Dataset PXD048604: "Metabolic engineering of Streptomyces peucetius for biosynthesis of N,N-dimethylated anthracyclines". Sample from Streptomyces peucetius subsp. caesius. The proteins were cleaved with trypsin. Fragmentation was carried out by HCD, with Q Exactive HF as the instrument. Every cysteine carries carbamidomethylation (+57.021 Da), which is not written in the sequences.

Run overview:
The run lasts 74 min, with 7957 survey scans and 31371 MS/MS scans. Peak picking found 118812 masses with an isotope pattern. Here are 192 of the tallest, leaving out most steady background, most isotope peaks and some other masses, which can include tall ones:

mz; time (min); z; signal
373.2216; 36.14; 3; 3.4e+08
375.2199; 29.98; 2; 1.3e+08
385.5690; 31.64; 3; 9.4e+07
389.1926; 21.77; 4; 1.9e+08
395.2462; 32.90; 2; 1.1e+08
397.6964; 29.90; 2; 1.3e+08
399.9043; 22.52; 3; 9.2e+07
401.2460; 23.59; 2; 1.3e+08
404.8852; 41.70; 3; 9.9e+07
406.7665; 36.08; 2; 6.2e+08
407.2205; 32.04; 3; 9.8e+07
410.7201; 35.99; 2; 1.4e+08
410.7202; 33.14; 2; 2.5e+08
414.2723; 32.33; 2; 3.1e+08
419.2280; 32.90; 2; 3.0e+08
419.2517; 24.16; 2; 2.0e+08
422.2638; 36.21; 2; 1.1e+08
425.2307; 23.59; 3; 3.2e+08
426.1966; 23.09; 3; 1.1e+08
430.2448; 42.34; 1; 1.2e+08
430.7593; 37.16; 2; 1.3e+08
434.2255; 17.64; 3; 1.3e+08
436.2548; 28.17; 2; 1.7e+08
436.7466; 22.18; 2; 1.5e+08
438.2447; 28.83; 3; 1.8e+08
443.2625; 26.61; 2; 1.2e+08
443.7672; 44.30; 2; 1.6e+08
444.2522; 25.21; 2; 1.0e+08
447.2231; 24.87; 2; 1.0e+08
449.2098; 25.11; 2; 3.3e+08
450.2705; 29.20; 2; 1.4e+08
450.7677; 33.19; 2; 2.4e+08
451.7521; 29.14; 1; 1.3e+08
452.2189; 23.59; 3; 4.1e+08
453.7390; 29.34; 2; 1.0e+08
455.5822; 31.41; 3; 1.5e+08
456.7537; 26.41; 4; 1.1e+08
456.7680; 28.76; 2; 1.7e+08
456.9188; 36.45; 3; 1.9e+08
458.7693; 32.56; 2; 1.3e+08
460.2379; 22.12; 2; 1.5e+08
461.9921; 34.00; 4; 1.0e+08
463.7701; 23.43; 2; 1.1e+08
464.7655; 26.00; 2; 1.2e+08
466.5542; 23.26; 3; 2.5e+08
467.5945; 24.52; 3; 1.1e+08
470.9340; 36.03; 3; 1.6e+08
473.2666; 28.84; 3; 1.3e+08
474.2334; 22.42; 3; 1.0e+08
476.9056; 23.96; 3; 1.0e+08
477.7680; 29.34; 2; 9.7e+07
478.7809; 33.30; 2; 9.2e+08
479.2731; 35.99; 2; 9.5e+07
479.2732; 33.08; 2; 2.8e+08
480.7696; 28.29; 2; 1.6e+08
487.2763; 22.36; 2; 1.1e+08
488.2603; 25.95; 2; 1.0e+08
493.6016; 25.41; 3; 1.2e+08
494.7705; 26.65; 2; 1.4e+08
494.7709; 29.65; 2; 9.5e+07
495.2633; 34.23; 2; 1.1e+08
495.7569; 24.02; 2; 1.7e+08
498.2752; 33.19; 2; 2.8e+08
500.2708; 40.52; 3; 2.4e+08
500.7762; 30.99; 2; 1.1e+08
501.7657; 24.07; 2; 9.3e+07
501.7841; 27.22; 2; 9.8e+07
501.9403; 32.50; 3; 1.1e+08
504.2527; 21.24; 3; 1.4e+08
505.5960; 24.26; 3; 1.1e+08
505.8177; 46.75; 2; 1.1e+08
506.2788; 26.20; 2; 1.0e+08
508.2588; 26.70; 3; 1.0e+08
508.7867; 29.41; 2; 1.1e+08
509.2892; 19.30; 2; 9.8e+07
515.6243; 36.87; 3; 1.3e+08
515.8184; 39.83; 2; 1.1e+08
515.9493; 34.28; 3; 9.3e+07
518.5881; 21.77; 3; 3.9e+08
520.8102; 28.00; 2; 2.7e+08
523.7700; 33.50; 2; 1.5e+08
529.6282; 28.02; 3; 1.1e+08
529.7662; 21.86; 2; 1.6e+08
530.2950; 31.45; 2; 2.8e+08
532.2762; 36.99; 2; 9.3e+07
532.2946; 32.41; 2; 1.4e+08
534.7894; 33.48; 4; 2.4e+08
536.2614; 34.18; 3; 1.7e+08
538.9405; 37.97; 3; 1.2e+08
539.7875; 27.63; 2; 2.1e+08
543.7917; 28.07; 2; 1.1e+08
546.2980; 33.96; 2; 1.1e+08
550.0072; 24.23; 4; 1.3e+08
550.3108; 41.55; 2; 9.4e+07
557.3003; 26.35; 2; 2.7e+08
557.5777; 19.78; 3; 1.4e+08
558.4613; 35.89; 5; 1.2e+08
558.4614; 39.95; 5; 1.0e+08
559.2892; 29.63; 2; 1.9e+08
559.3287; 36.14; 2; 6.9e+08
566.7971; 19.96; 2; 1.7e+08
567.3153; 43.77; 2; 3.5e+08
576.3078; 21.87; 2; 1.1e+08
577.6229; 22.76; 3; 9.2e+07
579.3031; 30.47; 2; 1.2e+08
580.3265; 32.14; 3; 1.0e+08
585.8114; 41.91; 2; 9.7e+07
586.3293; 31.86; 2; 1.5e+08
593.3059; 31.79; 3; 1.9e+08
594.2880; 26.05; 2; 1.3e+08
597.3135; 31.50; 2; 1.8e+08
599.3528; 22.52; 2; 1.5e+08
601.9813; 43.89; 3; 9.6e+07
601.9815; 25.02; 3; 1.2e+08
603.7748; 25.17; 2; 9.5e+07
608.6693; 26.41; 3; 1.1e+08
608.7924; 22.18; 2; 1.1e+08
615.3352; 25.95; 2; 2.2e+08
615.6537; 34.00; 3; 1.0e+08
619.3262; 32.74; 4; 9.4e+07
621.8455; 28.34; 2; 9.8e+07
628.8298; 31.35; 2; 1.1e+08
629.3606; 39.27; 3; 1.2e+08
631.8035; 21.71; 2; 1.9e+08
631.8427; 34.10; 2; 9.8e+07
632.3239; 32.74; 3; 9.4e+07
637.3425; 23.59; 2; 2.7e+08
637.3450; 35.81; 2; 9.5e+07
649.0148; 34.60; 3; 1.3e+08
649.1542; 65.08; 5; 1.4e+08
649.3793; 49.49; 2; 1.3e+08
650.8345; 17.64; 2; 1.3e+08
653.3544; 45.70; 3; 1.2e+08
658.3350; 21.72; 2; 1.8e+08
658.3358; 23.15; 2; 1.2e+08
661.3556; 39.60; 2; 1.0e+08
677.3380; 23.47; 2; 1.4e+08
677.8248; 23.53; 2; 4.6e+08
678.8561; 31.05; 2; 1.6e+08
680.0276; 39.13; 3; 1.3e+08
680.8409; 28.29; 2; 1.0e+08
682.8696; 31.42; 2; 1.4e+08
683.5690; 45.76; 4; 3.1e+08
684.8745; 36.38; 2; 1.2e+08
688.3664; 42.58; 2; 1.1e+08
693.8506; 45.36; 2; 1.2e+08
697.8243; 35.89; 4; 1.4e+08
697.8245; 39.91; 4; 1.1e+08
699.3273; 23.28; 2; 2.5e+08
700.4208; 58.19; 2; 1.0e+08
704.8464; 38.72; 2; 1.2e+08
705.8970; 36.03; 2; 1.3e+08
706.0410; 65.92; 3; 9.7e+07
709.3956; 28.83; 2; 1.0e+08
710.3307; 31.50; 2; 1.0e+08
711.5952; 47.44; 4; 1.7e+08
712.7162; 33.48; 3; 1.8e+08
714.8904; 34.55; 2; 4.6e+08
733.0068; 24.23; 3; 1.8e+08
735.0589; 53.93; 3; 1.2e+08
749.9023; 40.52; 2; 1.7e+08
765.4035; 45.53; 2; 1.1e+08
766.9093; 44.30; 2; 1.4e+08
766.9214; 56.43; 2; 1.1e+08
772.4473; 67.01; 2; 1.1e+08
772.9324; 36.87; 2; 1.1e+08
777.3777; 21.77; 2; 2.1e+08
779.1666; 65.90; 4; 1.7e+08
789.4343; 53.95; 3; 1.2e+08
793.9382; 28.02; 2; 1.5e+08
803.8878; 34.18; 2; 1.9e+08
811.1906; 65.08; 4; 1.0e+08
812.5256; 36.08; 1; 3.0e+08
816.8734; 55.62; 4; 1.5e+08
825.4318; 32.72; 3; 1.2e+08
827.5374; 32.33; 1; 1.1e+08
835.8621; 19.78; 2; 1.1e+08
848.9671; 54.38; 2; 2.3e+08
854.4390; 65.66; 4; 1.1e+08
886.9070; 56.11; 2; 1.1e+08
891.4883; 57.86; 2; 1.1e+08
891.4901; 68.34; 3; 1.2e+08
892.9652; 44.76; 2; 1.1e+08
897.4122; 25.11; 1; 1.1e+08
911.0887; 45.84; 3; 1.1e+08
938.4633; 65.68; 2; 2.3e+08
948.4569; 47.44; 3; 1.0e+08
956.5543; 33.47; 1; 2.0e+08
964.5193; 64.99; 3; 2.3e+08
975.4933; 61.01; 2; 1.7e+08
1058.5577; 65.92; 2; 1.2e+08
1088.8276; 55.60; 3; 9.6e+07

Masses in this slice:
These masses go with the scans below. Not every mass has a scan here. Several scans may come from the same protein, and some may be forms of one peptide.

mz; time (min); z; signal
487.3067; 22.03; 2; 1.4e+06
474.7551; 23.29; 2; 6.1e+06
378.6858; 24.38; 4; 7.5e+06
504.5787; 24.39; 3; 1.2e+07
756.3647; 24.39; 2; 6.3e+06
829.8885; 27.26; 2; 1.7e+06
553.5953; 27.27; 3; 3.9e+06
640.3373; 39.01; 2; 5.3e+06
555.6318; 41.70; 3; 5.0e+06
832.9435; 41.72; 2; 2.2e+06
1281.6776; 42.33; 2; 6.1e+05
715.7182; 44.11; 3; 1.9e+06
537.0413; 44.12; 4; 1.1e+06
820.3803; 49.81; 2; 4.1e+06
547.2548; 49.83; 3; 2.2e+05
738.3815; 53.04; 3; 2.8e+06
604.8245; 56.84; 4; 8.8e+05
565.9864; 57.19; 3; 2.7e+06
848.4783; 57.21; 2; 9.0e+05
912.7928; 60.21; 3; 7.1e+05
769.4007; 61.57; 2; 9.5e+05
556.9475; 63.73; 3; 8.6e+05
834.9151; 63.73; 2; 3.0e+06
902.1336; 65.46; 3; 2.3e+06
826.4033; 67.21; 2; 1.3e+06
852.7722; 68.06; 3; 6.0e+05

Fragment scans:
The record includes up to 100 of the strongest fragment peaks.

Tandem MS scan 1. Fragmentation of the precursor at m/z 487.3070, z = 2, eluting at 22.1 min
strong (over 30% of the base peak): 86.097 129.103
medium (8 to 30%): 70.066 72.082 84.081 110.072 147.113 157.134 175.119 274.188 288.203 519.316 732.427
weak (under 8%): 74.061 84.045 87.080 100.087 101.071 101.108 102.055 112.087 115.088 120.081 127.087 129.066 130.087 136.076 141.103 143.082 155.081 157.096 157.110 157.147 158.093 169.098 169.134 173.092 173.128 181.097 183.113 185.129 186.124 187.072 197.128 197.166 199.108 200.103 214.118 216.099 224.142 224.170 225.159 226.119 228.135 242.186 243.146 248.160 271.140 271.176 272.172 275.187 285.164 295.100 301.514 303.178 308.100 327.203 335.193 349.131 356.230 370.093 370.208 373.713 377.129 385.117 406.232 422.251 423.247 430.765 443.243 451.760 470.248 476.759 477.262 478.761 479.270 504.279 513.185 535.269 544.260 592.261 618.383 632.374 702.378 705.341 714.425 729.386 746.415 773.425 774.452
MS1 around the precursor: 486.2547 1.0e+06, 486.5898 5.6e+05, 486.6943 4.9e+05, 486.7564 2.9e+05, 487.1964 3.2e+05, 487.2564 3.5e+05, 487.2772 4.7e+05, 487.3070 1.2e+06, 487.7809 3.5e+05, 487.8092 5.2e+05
Peak labels: 147.113 y(1) +K, 248.160 y(2) +T, 335.193 y(3) +S, 406.232 y(4) +A, 519.316 y(5) +I, 618.383 y(6) +V, 732.427 y(7) +N, 430.765 y(8)²⁺ +K, 242.186 b(2) +LK, 356.230 b(3) +N, 129.103 y(1)-H2O, 130.087 y(1)-NH3, 714.425 y(7)-H2O, 422.251 y(8)-NH3²⁺, 225.159 b(2)-NH3, 327.203 int NVI, 72.082 imm(V), 74.061 imm(T), 84.081 imm(K-NH3), 86.097 imm(L/I), 101.108 imm(K)
Matches:
1) LKNVIASTK - 0.99
From: DUF6421 family protein (OGH68_04270, A0ABY6I411)

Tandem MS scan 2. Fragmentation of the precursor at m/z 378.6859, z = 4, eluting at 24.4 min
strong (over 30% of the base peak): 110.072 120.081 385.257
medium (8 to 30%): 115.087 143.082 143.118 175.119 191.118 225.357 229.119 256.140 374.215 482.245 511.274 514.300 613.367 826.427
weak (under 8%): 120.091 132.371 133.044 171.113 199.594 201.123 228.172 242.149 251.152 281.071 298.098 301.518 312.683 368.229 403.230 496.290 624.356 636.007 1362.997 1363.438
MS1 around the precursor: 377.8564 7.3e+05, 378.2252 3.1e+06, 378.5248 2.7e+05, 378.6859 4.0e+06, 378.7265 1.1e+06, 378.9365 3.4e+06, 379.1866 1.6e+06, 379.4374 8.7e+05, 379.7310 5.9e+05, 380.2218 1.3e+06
Peak labels: 175.119 y(1) +R, 374.215 y(3) +QA, 511.274 y(4) +H, 256.140 y(4)²⁺, 624.356 y(5) +I, 312.683 y(5)²⁺, 826.427 y(7) +SD, 482.245 y(8)²⁺ +H, 191.118 a(2), 143.118 int GI-CO, 171.113 int GI, 201.123 int DI-CO, 229.119 int DI, 251.152 int IH, 298.098 int CH, 110.072 imm(H), 120.081 imm(F), 133.044 imm(C(cam))
Matches:
1) FAGICHSDIHQAR - 0.99
Likely co-fragmented peptide: AAVEPLR (2+), giving 143.082 b(2), 242.149 b(3), 385.257 y(3), 514.300 y(4), 613.367 y(5)

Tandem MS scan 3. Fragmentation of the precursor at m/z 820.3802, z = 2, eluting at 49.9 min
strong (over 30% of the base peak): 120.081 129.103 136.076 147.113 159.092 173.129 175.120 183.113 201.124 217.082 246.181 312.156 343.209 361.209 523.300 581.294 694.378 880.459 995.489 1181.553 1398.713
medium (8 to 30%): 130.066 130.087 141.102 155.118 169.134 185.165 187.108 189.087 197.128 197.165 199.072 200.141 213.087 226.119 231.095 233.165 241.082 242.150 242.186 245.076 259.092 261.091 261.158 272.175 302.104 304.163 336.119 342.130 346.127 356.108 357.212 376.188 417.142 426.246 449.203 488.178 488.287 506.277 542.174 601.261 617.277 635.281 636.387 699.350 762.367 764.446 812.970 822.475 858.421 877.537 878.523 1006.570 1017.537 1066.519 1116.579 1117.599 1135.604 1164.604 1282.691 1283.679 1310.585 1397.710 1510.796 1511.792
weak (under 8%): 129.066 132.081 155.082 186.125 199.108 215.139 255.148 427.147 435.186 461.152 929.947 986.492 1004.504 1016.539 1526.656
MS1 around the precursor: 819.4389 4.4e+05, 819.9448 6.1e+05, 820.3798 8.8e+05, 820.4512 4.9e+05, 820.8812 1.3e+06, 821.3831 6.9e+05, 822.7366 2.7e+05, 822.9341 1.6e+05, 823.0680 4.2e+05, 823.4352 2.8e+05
Peak labels: 147.113 y(1) +K, 246.181 y(2) +V, 361.209 y(3) +D, 581.294 y(5) +GY, 694.378 y(6) +L, 880.459 y(7) +W, 995.489 y(8) +D, 1066.519 y(9) +A, 1181.553 y(10) +D, 1310.585 y(11) +E, 1526.656 y(13) +SE, 201.124 b(2) +LS, 129.103 y(1)-H2O, 130.087 y(1)-NH3, 183.113 b(2)-H2O, 312.156 b(3)-H2O, 173.129 a(2), 336.119 int GYD, 346.127 int SEE, 435.186 int GYDV, 449.203 int LGYD, 461.152 int SEED, 488.178 int DADW, 136.076 imm(Y), 159.092 imm(W)
Matches:
1) LSEEDADWLGYDVK - 0.99
Likely co-fragmented peptide: KLDFEEIQIPPGPR (2+), giving 175.120 y(1), 242.186 b(2), 357.212 b(3), 426.246 y(4), 523.300 y(5), 636.387 y(6), 762.367 b(6), 764.446 y(7), 1006.570 y(9), 1397.710 y(12), 1510.796 y(13)

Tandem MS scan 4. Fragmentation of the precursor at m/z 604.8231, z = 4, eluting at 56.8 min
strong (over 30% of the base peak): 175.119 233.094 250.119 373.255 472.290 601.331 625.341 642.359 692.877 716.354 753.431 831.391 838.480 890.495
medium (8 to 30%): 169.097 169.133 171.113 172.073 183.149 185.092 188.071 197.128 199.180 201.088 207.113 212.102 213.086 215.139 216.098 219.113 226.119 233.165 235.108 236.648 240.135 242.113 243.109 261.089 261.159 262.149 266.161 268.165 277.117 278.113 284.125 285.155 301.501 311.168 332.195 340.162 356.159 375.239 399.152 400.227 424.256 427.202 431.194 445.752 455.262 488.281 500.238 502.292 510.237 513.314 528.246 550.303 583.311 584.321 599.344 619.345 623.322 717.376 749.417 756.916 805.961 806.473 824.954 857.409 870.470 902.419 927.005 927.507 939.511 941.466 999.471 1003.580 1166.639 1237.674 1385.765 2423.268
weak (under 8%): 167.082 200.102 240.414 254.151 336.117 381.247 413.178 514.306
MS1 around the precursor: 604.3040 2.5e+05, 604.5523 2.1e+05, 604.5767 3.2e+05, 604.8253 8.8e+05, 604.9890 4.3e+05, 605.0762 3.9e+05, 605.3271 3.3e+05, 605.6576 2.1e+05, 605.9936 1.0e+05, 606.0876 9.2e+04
Peak labels: 175.119 y(1) +R, 373.255 y(3) +VV, 488.281 y(4) +D, 625.341 y(5) +H, 753.431 y(6) +K, 890.495 y(7) +H, 445.752 y(7)²⁺, 1003.580 y(8) +L, 502.292 y(8)²⁺, 1166.639 y(9) +Y, 1237.674 y(10) +A, 619.345 y(10)²⁺, 692.877 y(11)²⁺ +F, 749.417 y(12)²⁺ +L, 805.961 y(13)²⁺ +L, 599.344 y(15)³⁺ +GQ, 927.005 y(16)²⁺ +G, 278.113 b(2) +NY, 261.089 b(2)-NH3, 250.119 a(2), 243.109 int GGQ, 285.155 int GLGG, 332.195 int LFA, 336.117 int YDG, 927.507 y(16)²⁺ iso1
Matches:
1) NYDGLGGQLLFAYLHKHDVVR at M+1 - 0.99
From: DUF6421 family protein (OGH68_04270, A0ABY6I411)

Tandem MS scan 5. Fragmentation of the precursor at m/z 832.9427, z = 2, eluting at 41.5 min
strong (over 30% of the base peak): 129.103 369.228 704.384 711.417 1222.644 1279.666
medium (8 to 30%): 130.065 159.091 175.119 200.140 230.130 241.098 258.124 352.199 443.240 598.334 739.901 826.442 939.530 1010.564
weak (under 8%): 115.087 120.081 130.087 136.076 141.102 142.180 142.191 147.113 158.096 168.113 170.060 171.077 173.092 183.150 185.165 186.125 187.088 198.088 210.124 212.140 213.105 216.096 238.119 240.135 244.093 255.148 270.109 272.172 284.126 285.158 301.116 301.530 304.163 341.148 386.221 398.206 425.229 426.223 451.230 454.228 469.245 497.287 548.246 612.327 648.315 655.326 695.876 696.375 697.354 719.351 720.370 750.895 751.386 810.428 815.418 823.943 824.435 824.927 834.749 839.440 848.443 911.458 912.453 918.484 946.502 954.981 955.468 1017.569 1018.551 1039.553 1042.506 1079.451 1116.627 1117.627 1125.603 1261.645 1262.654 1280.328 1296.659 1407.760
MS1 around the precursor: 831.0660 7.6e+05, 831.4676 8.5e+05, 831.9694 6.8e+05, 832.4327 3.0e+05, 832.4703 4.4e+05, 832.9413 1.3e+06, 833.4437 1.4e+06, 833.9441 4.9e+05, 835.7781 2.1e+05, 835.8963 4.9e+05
Peak labels: 175.119 y(1) +R, 272.172 y(2) +P, 369.228 y(3) +P, 497.287 y(4) +Q, 598.334 y(5) +T, 711.417 y(6) +L, 826.442 y(7) +D, 939.530 y(8) +L, 1010.564 y(9) +A, 1125.603 y(10) +D, 1222.644 y(11) +P, 1279.666 y(12) +G, 1407.760 y(13) +K, 704.384 y(13)²⁺, 739.901 y(14)²⁺ +A, 258.124 b(2) +WA, 386.221 b(3) +K, 443.240 b(4) +G, 655.326 b(6) +PD, 839.440 b(8) +AL, 1296.659 b(12), 697.354 b(13)²⁺ +P, 255.148 y(2)-NH3, 352.199 y(3)-NH3, 1261.645 y(12)-H2O, 1262.654 y(12)-NH3, 695.876 y(13)-NH3²⁺, 425.229 b(4)-H2O, 230.130 a(2), 823.943 p-H2O²⁺, 824.435 p-NH3²⁺, 186.125 int KG, 200.140 int AK, 270.109 int GPD, 284.126 int PDA, 341.148 int GPDA, 398.206 int KGPD, 159.091 imm(W), 696.375 y(13)-NH3²⁺ iso1
Matches:
1) WAKGPDALDLTQPPR - 0.99
From: DUF6421 family protein (OGH68_04270, A0ABY6I411)

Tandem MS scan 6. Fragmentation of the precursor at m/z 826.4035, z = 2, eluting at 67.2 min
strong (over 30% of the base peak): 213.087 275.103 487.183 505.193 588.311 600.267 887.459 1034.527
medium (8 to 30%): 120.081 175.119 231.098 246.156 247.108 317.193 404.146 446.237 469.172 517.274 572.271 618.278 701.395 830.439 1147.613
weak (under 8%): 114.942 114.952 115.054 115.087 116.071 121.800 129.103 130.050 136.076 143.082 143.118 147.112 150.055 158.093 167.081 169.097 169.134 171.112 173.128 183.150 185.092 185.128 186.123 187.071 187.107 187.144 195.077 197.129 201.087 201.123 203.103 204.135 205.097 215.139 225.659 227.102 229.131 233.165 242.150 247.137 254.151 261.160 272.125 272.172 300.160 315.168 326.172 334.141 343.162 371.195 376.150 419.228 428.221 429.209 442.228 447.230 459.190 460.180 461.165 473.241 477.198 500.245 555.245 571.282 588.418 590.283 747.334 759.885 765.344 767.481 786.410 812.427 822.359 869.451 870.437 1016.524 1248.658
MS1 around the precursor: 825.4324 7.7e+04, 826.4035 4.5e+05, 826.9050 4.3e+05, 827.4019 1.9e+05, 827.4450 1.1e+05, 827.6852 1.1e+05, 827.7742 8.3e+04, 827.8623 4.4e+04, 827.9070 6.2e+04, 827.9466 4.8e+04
Peak labels: 175.119 y(1) +R, 246.156 y(2) +A, 317.193 y(3) +A, 446.237 y(4) +E, 517.274 y(5) +A, 588.311 y(6) +A, 701.395 y(7) +L, 830.439 y(8) +E, 887.459 y(9) +G, 1034.527 y(10) +F, 1147.613 y(11) +L, 1248.658 y(12) +T, 275.103 b(2) +(pyro)-QY, 404.146 b(3) +E, 505.193 b(4) +T, 618.278 b(5) +L, 765.344 b(6) +F, 158.093 y(1)-NH3, 229.131 y(2)-NH3, 428.221 y(4)-H2O, 429.209 y(4)-NH3, 500.245 y(5)-NH3, 571.282 y(6)-NH3, 812.427 y(8)-H2O, 869.451 y(9)-H2O, 870.437 y(9)-NH3, 1016.524 y(10)-H2O, 487.183 b(4)-H2O, 600.267 b(5)-H2O, 747.334 b(6)-H2O, 247.108 a(2), 376.150 a(3), 477.198 a(4), 590.283 a(5), 115.087 int AA-CO, 143.082 int AA, 185.128 int LA, 187.071 int GE, 187.144 int TL-CO, 197.129 int TL-H2O, 201.087 int AE, 203.103 int ET-CO, 205.097 int FG, 213.087 int ET-H2O, 215.139 int TL, 231.098 int ET, 233.165 int LF-CO, 261.160 int LF, 272.125 int AAE, 334.141 int FGE, 343.162 int AAEA, 371.195 int GELA, 419.228 int TLFG, 120.081 imm(F), 136.076 imm(Y)
Matches:
1) (pyro)-QYETLFGELAAEAAR - 0.99

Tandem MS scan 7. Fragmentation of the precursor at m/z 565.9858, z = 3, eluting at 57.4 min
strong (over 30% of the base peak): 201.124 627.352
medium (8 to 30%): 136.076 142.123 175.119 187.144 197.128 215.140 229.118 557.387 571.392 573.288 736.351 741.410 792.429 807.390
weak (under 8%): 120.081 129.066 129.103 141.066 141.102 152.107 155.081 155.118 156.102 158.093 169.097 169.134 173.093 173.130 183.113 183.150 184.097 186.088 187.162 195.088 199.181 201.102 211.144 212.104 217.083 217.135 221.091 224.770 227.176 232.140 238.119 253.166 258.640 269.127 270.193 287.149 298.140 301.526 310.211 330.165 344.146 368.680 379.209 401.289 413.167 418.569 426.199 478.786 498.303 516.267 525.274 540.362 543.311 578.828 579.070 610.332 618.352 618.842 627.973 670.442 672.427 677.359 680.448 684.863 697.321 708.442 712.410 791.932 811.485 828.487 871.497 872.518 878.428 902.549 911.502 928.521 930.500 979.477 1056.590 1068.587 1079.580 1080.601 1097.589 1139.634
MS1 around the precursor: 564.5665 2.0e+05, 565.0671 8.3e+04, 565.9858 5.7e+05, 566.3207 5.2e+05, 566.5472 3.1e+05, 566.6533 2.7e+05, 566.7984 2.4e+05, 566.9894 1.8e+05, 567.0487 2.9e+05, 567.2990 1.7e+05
Peak labels: 175.119 y(1) +R, 557.387 y(4) +LLR, 672.427 y(5) +D, 478.786 y(8)²⁺ +QVG, 543.311 y(9)²⁺ +E, 578.828 y(10)²⁺ +A, 627.352 y(11)²⁺ +P, 684.863 y(12)²⁺ +D, 741.410 y(13)²⁺ +L, 791.932 y(14)²⁺ +T, 215.140 b(2) +IT, 158.093 y(1)-NH3, 540.362 y(4)-NH3, 712.410 y(6)-NH3, 811.485 y(7)-NH3, 1068.587 y(9)-NH3, 1139.634 y(10)-NH3, 618.352 y(11)-H2O²⁺, 618.842 y(11)-NH3²⁺, 197.128 b(2)-H2O, 310.211 b(3)-H2O, 187.144 a(2), 141.102 int PA-CO, 169.097 int PA, 199.181 int LL-CO, 201.124 int LD-CO, 227.176 int LL, 229.118 int LD, 270.193 int LR, 298.140 int PAE, 330.165 int TLD, 413.167 int DPAE, 426.199 int PAEQ, 498.303 int DLLR, 792.429 y(14)²⁺ iso1
Matches:
1) ITLDPAEQVGDLLRR - 0.99

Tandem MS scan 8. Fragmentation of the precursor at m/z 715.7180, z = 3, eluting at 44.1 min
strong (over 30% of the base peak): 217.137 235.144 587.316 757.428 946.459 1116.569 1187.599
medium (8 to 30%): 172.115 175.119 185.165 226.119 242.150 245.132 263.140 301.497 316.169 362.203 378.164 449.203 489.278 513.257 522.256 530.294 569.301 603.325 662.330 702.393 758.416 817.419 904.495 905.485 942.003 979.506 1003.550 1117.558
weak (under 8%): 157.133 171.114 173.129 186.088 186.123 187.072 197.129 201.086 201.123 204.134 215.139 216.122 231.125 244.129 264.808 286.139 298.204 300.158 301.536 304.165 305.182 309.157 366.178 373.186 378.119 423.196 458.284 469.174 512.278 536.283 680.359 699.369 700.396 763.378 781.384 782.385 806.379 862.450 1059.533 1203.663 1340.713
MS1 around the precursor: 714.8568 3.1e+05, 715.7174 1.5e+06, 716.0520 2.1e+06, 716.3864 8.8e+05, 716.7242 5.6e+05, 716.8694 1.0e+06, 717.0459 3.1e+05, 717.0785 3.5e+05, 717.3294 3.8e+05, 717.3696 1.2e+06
Peak labels: 204.134 y(2) +GK, 305.182 y(3) +T, 362.203 y(4) +G, 530.294 y(6) +PA, 587.316 y(7) +G, 700.396 y(8) +I, 757.428 y(9) +G, 904.495 y(10) +F, 1003.550 y(11) +V, 1203.663 y(13) +TV, 1340.713 y(14) +H, 942.003 y(19)²⁺, 263.140 b(2) +YV, 378.164 b(3) +D, 449.203 b(4) +A, 522.256 b(9)²⁺, 186.123 y(2)-H2O, 512.278 y(6)-H2O, 513.257 y(6)-NH3, 569.301 y(7)-H2O, 245.132 b(2)-H2O, 235.144 a(2), 171.114 int GI, 173.129 int TV-CO, 187.072 int DA, 201.123 int TV, 226.119 int GPA, 244.129 int DK, 286.139 int VDA, 304.165 int VFG
Matches:
1) YVDAIDKHTVVFGIGPAGTGK - 0.99
From: PhoH-like protein (OGH68_11515, A0ABY6I501)

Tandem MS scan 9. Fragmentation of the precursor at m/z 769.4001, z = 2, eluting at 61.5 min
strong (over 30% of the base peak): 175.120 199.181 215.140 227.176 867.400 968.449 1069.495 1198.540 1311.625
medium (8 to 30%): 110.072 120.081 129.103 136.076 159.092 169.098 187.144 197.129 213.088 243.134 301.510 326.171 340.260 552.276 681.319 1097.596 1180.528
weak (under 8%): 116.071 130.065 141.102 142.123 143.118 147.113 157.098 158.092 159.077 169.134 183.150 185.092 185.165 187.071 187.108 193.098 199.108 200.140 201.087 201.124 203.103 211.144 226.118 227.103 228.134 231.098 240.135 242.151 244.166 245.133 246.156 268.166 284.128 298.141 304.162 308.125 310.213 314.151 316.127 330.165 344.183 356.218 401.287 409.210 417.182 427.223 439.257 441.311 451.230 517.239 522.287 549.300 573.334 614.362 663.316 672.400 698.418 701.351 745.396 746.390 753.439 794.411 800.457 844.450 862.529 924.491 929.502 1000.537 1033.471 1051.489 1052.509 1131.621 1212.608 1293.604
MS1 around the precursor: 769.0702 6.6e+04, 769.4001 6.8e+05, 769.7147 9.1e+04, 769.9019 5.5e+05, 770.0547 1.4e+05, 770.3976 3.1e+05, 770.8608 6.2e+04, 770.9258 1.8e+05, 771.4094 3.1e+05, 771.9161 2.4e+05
Peak labels: 175.120 y(1) +R, 304.162 y(2) +E, 451.230 y(3) +F, 552.276 y(4) +T, 681.319 y(5) +E, 867.400 y(6) +W, 968.449 y(7) +T, 1069.495 y(8) +T, 1198.540 y(9) +E, 1311.625 y(10) +L, 227.176 b(2) +LL, 340.260 b(3) +L, 158.092 y(1)-NH3, 663.316 y(5)-H2O, 1051.489 y(8)-H2O, 1180.528 y(9)-H2O, 1293.604 y(10)-H2O, 199.181 a(2), 185.092 int TT-H2O, 203.103 int TT, 213.088 int ET-H2O, 215.140 int LE-CO, 231.098 int ET, 243.134 int LE, 316.127 int WE, 326.171 int LET-H2O, 344.183 int LET, 356.218 int LLE, 120.081 imm(F), 159.092 imm(W)
Matches:
1) LLLETTWETFER - 0.99

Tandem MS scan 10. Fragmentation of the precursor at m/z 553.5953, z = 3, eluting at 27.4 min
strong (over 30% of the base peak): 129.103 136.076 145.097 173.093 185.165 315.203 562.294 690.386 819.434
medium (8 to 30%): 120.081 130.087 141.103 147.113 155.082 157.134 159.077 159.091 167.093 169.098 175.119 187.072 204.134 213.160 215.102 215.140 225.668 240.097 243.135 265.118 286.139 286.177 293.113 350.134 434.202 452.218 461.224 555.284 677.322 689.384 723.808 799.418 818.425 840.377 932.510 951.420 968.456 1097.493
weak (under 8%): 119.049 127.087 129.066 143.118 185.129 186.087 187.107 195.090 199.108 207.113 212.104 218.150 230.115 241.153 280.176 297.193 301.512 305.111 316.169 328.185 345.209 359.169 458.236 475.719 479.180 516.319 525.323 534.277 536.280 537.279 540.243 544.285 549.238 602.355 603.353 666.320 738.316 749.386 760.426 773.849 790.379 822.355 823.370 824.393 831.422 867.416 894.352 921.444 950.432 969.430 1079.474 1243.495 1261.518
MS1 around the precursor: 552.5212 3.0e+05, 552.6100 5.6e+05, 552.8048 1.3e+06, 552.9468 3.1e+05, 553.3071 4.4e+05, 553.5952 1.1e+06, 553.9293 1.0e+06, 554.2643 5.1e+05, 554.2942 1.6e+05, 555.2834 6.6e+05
Peak labels: 147.113 y(1) +K, 204.134 y(2) +G, 677.322 y(6), 840.377 y(7) +Y, 968.456 y(8) +Q, 549.238 y(9)²⁺ +E, 723.808 y(12)²⁺ +DAY, 213.160 b(2) +IV, 328.185 b(3) +D, 562.294 b(5) +AY, 1097.493 b(9), 129.103 y(1)-H2O, 130.087 y(1)-NH3, 187.107 y(2)-NH3, 458.236 y(4)-NH3, 823.370 y(7)-NH3, 950.432 y(8)-H2O, 951.420 y(8)-NH3, 475.719 y(8)-H2O²⁺, 540.243 y(9)-H2O²⁺, 544.285 b(5)-H2O, 1079.474 b(9)-H2O, 185.165 a(2), 286.139 int VDA, 350.134 int DAY, 359.169 int DSR, 479.180 int DAYE, 136.076 imm(Y)
Matches:
1) IVDAYEQYDSRN(deam)GK - 0.98
From: PhoH-like protein (OGH68_11515, A0ABY6I501)

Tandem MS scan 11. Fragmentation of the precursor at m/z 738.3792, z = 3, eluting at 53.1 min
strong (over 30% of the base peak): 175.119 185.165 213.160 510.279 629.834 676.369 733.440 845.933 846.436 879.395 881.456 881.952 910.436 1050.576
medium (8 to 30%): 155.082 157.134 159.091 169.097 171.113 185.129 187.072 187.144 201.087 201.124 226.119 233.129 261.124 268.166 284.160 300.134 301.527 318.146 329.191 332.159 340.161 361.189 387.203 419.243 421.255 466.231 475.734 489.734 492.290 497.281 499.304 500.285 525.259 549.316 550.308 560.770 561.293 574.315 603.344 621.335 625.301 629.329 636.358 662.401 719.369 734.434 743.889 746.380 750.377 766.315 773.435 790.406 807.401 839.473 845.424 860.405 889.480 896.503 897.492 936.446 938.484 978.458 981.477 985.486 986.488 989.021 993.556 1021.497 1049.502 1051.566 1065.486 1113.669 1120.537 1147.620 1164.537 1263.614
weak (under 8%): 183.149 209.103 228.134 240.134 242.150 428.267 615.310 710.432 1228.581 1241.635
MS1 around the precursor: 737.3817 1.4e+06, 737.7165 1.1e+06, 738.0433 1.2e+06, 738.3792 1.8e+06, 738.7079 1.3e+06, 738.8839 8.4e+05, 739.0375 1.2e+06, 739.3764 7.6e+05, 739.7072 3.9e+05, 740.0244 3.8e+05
Peak labels: 175.119 y(1) +R, 549.316 y(4) +NFL, 662.401 y(5) +I, 733.440 y(6) +A, 896.503 y(7) +Y, 993.556 y(8) +P, 497.281 y(8)²⁺, 1050.576 y(9) +G, 1147.620 y(10) +P, 574.315 y(10)²⁺, 185.129 b(2) +AI, 421.255 b(4) +VH, 492.290 b(5) +A, 621.335 b(6) +E, 750.377 b(7) +E, 807.401 b(8) +G, 936.446 b(9) +E, 1065.486 b(10) +E, 629.834 y(11)-H2O²⁺, 157.134 a(2), 318.146 int GPY, 332.159 int PYA
Matches:
1) AIVHAEEGEEPGPYAINFLR at M+1 - 0.99

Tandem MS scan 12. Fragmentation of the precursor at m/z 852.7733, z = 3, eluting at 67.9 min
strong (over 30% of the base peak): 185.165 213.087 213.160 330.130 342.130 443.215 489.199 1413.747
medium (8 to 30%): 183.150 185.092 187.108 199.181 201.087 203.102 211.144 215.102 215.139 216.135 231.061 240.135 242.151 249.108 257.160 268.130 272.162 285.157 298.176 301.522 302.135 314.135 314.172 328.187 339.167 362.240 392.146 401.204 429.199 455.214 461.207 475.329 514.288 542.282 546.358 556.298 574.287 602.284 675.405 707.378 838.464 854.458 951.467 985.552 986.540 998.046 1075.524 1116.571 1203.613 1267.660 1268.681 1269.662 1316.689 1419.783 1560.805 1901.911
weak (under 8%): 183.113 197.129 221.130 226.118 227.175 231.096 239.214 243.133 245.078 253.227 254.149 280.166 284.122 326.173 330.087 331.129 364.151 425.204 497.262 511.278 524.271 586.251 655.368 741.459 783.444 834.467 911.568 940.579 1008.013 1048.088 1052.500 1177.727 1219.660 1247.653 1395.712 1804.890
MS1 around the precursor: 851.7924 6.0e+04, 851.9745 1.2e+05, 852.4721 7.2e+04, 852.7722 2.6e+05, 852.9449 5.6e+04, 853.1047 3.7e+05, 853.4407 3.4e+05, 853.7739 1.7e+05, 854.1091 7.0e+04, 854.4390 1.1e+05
Peak labels: 362.240 y(3) +SKK, 475.329 y(4) +L, 546.358 y(5) +A, 675.405 y(6) +E, 838.464 y(7) +Y, 985.552 y(8) +F, 1116.571 y(9) +M, 1203.613 y(10) +S, 1316.689 y(11) +L, 1413.747 y(12) +P, 707.378 y(12)²⁺, 1560.805 y(13) +F, 1804.890 y(15) +DE, 1901.911 y(16) +P, 951.467 y(16)²⁺, 1008.013 y(17)²⁺ +L, 213.160 b(2) +LV, 328.187 b(3) +D, 443.215 b(4) +D, 542.282 b(5) +V, 655.368 b(6) +L, 1395.712 y(12)-H2O, 425.204 b(4)-H2O, 524.271 b(5)-H2O, 185.165 a(2), 514.288 a(5), 254.149 int ALS-H2O, 272.162 int ALS, 280.166 int PLS-H2O, 298.176 int PLS, 314.172 int EAL, 326.173 int LPD, 330.130 int VDD, 342.130 int PDE, 364.151 int YEA, 392.146 int DEF, 401.204 int EALS, 429.199 int VDDV, 455.214 int LPDE, 489.199 int PDEF, 586.251 int PDEFP
Matches:
1) LVDDVLPDEFPLSMFYEALSKK - 0.99
From: DUF6421 family protein (OGH68_04270, A0ABY6I411)

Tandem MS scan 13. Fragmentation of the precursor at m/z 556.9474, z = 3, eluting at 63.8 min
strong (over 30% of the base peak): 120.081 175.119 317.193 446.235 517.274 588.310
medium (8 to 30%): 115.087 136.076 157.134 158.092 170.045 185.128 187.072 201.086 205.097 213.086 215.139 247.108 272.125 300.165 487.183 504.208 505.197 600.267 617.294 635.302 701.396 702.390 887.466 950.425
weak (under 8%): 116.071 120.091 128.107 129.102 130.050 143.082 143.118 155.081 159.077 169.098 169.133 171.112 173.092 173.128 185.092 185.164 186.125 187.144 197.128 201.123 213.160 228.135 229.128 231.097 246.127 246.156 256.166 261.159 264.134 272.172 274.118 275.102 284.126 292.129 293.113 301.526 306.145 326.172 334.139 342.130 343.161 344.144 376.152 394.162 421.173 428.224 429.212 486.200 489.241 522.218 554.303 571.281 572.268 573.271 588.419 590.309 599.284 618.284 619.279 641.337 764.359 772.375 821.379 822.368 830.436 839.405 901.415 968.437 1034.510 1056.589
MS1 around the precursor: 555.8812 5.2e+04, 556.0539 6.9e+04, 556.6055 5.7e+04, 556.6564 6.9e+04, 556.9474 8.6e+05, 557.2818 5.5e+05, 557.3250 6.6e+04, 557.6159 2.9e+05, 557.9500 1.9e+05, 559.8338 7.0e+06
Compared with scan 6, this peptide measures about 17.03 Da heavier. Recurring here: that scan's y(2), y(3), y(4), y(5), y(6), y(7), y(8) and y(9). Shifted by that mass: that scan's b(2) to 292.129, b(3) to 421.173, b(4) to 522.218, b(5) to 635.302.
Peak labels: 175.119 y(1) +R, 246.156 y(2) +A, 317.193 y(3) +A, 446.235 y(4) +E, 517.274 y(5) +A, 588.310 y(6) +A, 701.396 y(7) +L, 830.436 y(8) +E, 887.466 y(9) +G, 292.129 b(2) +QY, 421.173 b(3) +E, 522.218 b(4) +T, 635.302 b(5) +L, 839.405 b(7) +FG, 968.437 b(8) +E, 158.092 y(1)-NH3, 229.128 y(2)-NH3, 300.165 y(3)-NH3, 428.224 y(4)-H2O, 429.212 y(4)-NH3, 571.281 y(6)-NH3, 274.118 b(2)-H2O, 275.102 b(2)-NH3, 504.208 b(4)-H2O, 505.197 b(4)-NH3, 617.294 b(5)-H2O, 618.284 b(5)-NH3, 764.359 b(6)-H2O, 821.379 b(7)-H2O, 822.368 b(7)-NH3, 950.425 b(8)-H2O, 264.134 a(2), 115.087 int AA-CO, 143.082 int AA, 157.134 int LA-CO, 159.077 int GE-CO, 173.092 int AE-CO, 185.128 int LA, 187.072 int GE, 187.144 int TL-CO, 197.128 int TL-H2O, 201.086 int AE, 205.097 int FG, 213.086 int ET-H2O, 215.139 int TL, 231.097 int ET, 256.166 int LAA, 261.159 int LF, 272.125 int AAE, 293.113 int YE, 334.139 int FGE, 343.161 int AAEA, 376.152 int YET-H2O, 394.162 int YET, 120.081 imm(F), 136.076 imm(Y)
Matches:
1) QYETLFGELAAEAAR - 0.99

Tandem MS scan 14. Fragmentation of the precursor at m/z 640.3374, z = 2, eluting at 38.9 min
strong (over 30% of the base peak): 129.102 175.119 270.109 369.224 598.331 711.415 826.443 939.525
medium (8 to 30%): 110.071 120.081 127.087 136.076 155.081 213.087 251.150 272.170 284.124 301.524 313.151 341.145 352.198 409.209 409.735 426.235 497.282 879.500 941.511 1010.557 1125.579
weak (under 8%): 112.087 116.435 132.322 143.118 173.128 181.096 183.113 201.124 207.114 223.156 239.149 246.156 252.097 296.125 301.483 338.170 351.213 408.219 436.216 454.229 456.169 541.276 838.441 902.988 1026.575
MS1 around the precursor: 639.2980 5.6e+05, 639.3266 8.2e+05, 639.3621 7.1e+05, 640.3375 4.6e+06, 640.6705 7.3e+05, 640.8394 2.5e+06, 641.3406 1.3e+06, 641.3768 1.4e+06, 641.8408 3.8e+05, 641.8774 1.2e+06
Compared with scan 5, the neutral mass is about 385.21 Da lighter. Recurring here: scan 5's y(3), y(4), y(5), y(6), y(7), y(8), y(9) and y(10). Shifted by that mass: scan 5's b(6) to 270.109 (b(3) here), b(8) to 454.229 (b(5) here).
Peak labels: 175.119 y(1) +R, 272.170 y(2) +P, 369.224 y(3) +P, 497.282 y(4) +Q, 598.331 y(5) +T, 711.415 y(6) +L, 826.443 y(7) +D, 939.525 y(8) +L, 1010.557 y(9) +A, 1125.579 y(10) +D, 155.081 b(2) +GP, 270.109 b(3) +D, 341.145 b(4) +A, 454.229 b(5) +L, 351.213 y(3)-H2O, 352.198 y(3)-NH3, 252.097 b(3)-H2O, 436.216 b(5)-H2O, 127.087 a(2), 313.151 a(4), 426.235 a(5), 213.087 int PD, 284.124 int PDA, 112.087 imm(R-NH3)
Matches:
1) GPDALDLTQPPR - 0.99
From: DUF6421 family protein (OGH68_04270, A0ABY6I411)

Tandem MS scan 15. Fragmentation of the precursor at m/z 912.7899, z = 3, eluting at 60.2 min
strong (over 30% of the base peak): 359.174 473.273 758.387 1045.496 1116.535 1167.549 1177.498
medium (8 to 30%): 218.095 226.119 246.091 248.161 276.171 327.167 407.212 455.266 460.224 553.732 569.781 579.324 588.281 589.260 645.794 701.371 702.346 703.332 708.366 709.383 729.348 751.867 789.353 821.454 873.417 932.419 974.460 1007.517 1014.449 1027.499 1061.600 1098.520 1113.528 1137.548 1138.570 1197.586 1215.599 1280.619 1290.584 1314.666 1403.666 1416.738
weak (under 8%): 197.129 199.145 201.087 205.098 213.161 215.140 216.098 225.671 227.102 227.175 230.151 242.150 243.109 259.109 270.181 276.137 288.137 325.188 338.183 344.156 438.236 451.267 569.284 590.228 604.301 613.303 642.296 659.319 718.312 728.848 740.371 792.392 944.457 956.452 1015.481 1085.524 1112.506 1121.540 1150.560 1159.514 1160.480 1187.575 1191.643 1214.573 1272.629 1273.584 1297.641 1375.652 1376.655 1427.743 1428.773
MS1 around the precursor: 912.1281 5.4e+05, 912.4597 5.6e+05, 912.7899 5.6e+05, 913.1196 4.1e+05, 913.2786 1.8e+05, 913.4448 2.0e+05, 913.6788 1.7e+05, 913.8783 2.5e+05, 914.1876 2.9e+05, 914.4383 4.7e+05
Peak labels: 338.183 y(2) +YR, 451.267 y(3) +L, 718.312 b(5), 789.353 b(6) +A, 1014.449 b(8) +PQ, 1113.528 b(9) +V, 1214.573 b(10) +T, 728.848 b(12)²⁺ +NQ, 1150.560 y(9)-NH3, 1272.629 b(21)-H2O²⁺, 729.348 b(12)²⁺ iso1
Matches:
1) IDW(diox)DRAPQVTNQLCGEIEKLYR - 0.35
From: DUF6421 family protein (OGH68_04270, A0ABY6I411), if the peptide is right

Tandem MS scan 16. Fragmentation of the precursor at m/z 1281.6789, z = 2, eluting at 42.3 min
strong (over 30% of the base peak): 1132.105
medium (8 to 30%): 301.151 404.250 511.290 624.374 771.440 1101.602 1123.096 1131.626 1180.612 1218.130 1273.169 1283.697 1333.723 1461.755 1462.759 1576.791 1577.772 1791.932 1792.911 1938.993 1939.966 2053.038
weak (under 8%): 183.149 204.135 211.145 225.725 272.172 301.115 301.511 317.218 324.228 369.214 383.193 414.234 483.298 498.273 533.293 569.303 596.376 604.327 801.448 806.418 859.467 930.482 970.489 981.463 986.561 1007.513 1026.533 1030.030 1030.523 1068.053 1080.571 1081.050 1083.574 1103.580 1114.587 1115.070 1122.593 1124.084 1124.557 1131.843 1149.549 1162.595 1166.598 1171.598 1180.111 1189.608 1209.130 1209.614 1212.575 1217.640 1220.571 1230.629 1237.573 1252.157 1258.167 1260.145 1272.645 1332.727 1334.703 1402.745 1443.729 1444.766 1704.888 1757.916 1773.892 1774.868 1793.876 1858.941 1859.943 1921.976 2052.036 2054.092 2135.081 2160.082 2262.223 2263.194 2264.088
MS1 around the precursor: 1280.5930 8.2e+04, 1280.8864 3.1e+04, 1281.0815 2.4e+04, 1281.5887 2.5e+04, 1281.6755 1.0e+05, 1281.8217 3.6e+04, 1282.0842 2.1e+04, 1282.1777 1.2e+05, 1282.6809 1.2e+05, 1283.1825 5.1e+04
Peak labels: no assignments
Matches: unidentified

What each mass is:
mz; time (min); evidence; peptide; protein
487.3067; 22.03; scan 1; LKNVIASTK; DUF6421 family protein (A0ABY6I411)
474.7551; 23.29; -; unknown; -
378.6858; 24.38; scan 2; FAGICHSDIHQAR; -
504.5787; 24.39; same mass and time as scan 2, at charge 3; FAGICHSDIHQAR; -
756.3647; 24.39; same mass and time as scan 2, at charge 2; FAGICHSDIHQAR; -
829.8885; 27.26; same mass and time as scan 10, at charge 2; IVDAYEQYDSRN(deam)GK; PhoH-like protein (A0ABY6I501)
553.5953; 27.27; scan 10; IVDAYEQYDSRN(deam)GK; PhoH-like protein (A0ABY6I501)
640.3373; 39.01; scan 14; GPDALDLTQPPR; DUF6421 family protein (A0ABY6I411)
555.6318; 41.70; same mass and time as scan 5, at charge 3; WAKGPDALDLTQPPR; DUF6421 family protein (A0ABY6I411)
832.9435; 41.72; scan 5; WAKGPDALDLTQPPR; DUF6421 family protein (A0ABY6I411)
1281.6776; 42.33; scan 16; unknown; -
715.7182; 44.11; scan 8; YVDAIDKHTVVFGIGPAGTGK; PhoH-like protein (A0ABY6I501)
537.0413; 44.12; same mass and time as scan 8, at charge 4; YVDAIDKHTVVFGIGPAGTGK; PhoH-like protein (A0ABY6I501)
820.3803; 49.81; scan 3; LSEEDADWLGYDVK; -
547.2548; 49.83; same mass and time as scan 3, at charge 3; LSEEDADWLGYDVK; -
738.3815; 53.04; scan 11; AIVHAEEGEEPGPYAINFLR at M+1; -
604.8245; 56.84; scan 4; NYDGLGGQLLFAYLHKHDVVR at M+1; DUF6421 family protein (A0ABY6I411)
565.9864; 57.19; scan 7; ITLDPAEQVGDLLRR; -
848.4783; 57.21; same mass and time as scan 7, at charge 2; ITLDPAEQVGDLLRR; -
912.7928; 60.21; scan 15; IDW(diox)DRAPQVTNQLCGEIEKLYR (only a guess); DUF6421 family protein (A0ABY6I411), if the peptide is right
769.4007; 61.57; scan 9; LLLETTWETFER; -
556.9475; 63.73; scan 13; QYETLFGELAAEAAR; -
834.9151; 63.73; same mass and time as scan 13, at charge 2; QYETLFGELAAEAAR; -
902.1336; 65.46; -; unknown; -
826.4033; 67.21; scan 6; (pyro)-QYETLFGELAAEAAR; -
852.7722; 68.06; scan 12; LVDDVLPDEFPLSMFYEALSKK; DUF6421 family protein (A0ABY6I411)

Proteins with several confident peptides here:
- Scans 1, 4, 5, 12 and 14: 5 peptides of DUF6421 family protein (OGH68_04270, A0ABY6I411). These scans cover residues 328-348, 407-421 and 423-453 of its 465 residues. Scan 15 may belong here too.
- Scans 8 and 10: 2 peptides of PhoH-like protein (OGH68_11515, A0ABY6I501). These scans cover residues 139-159 and 687-700 of its 700 residues.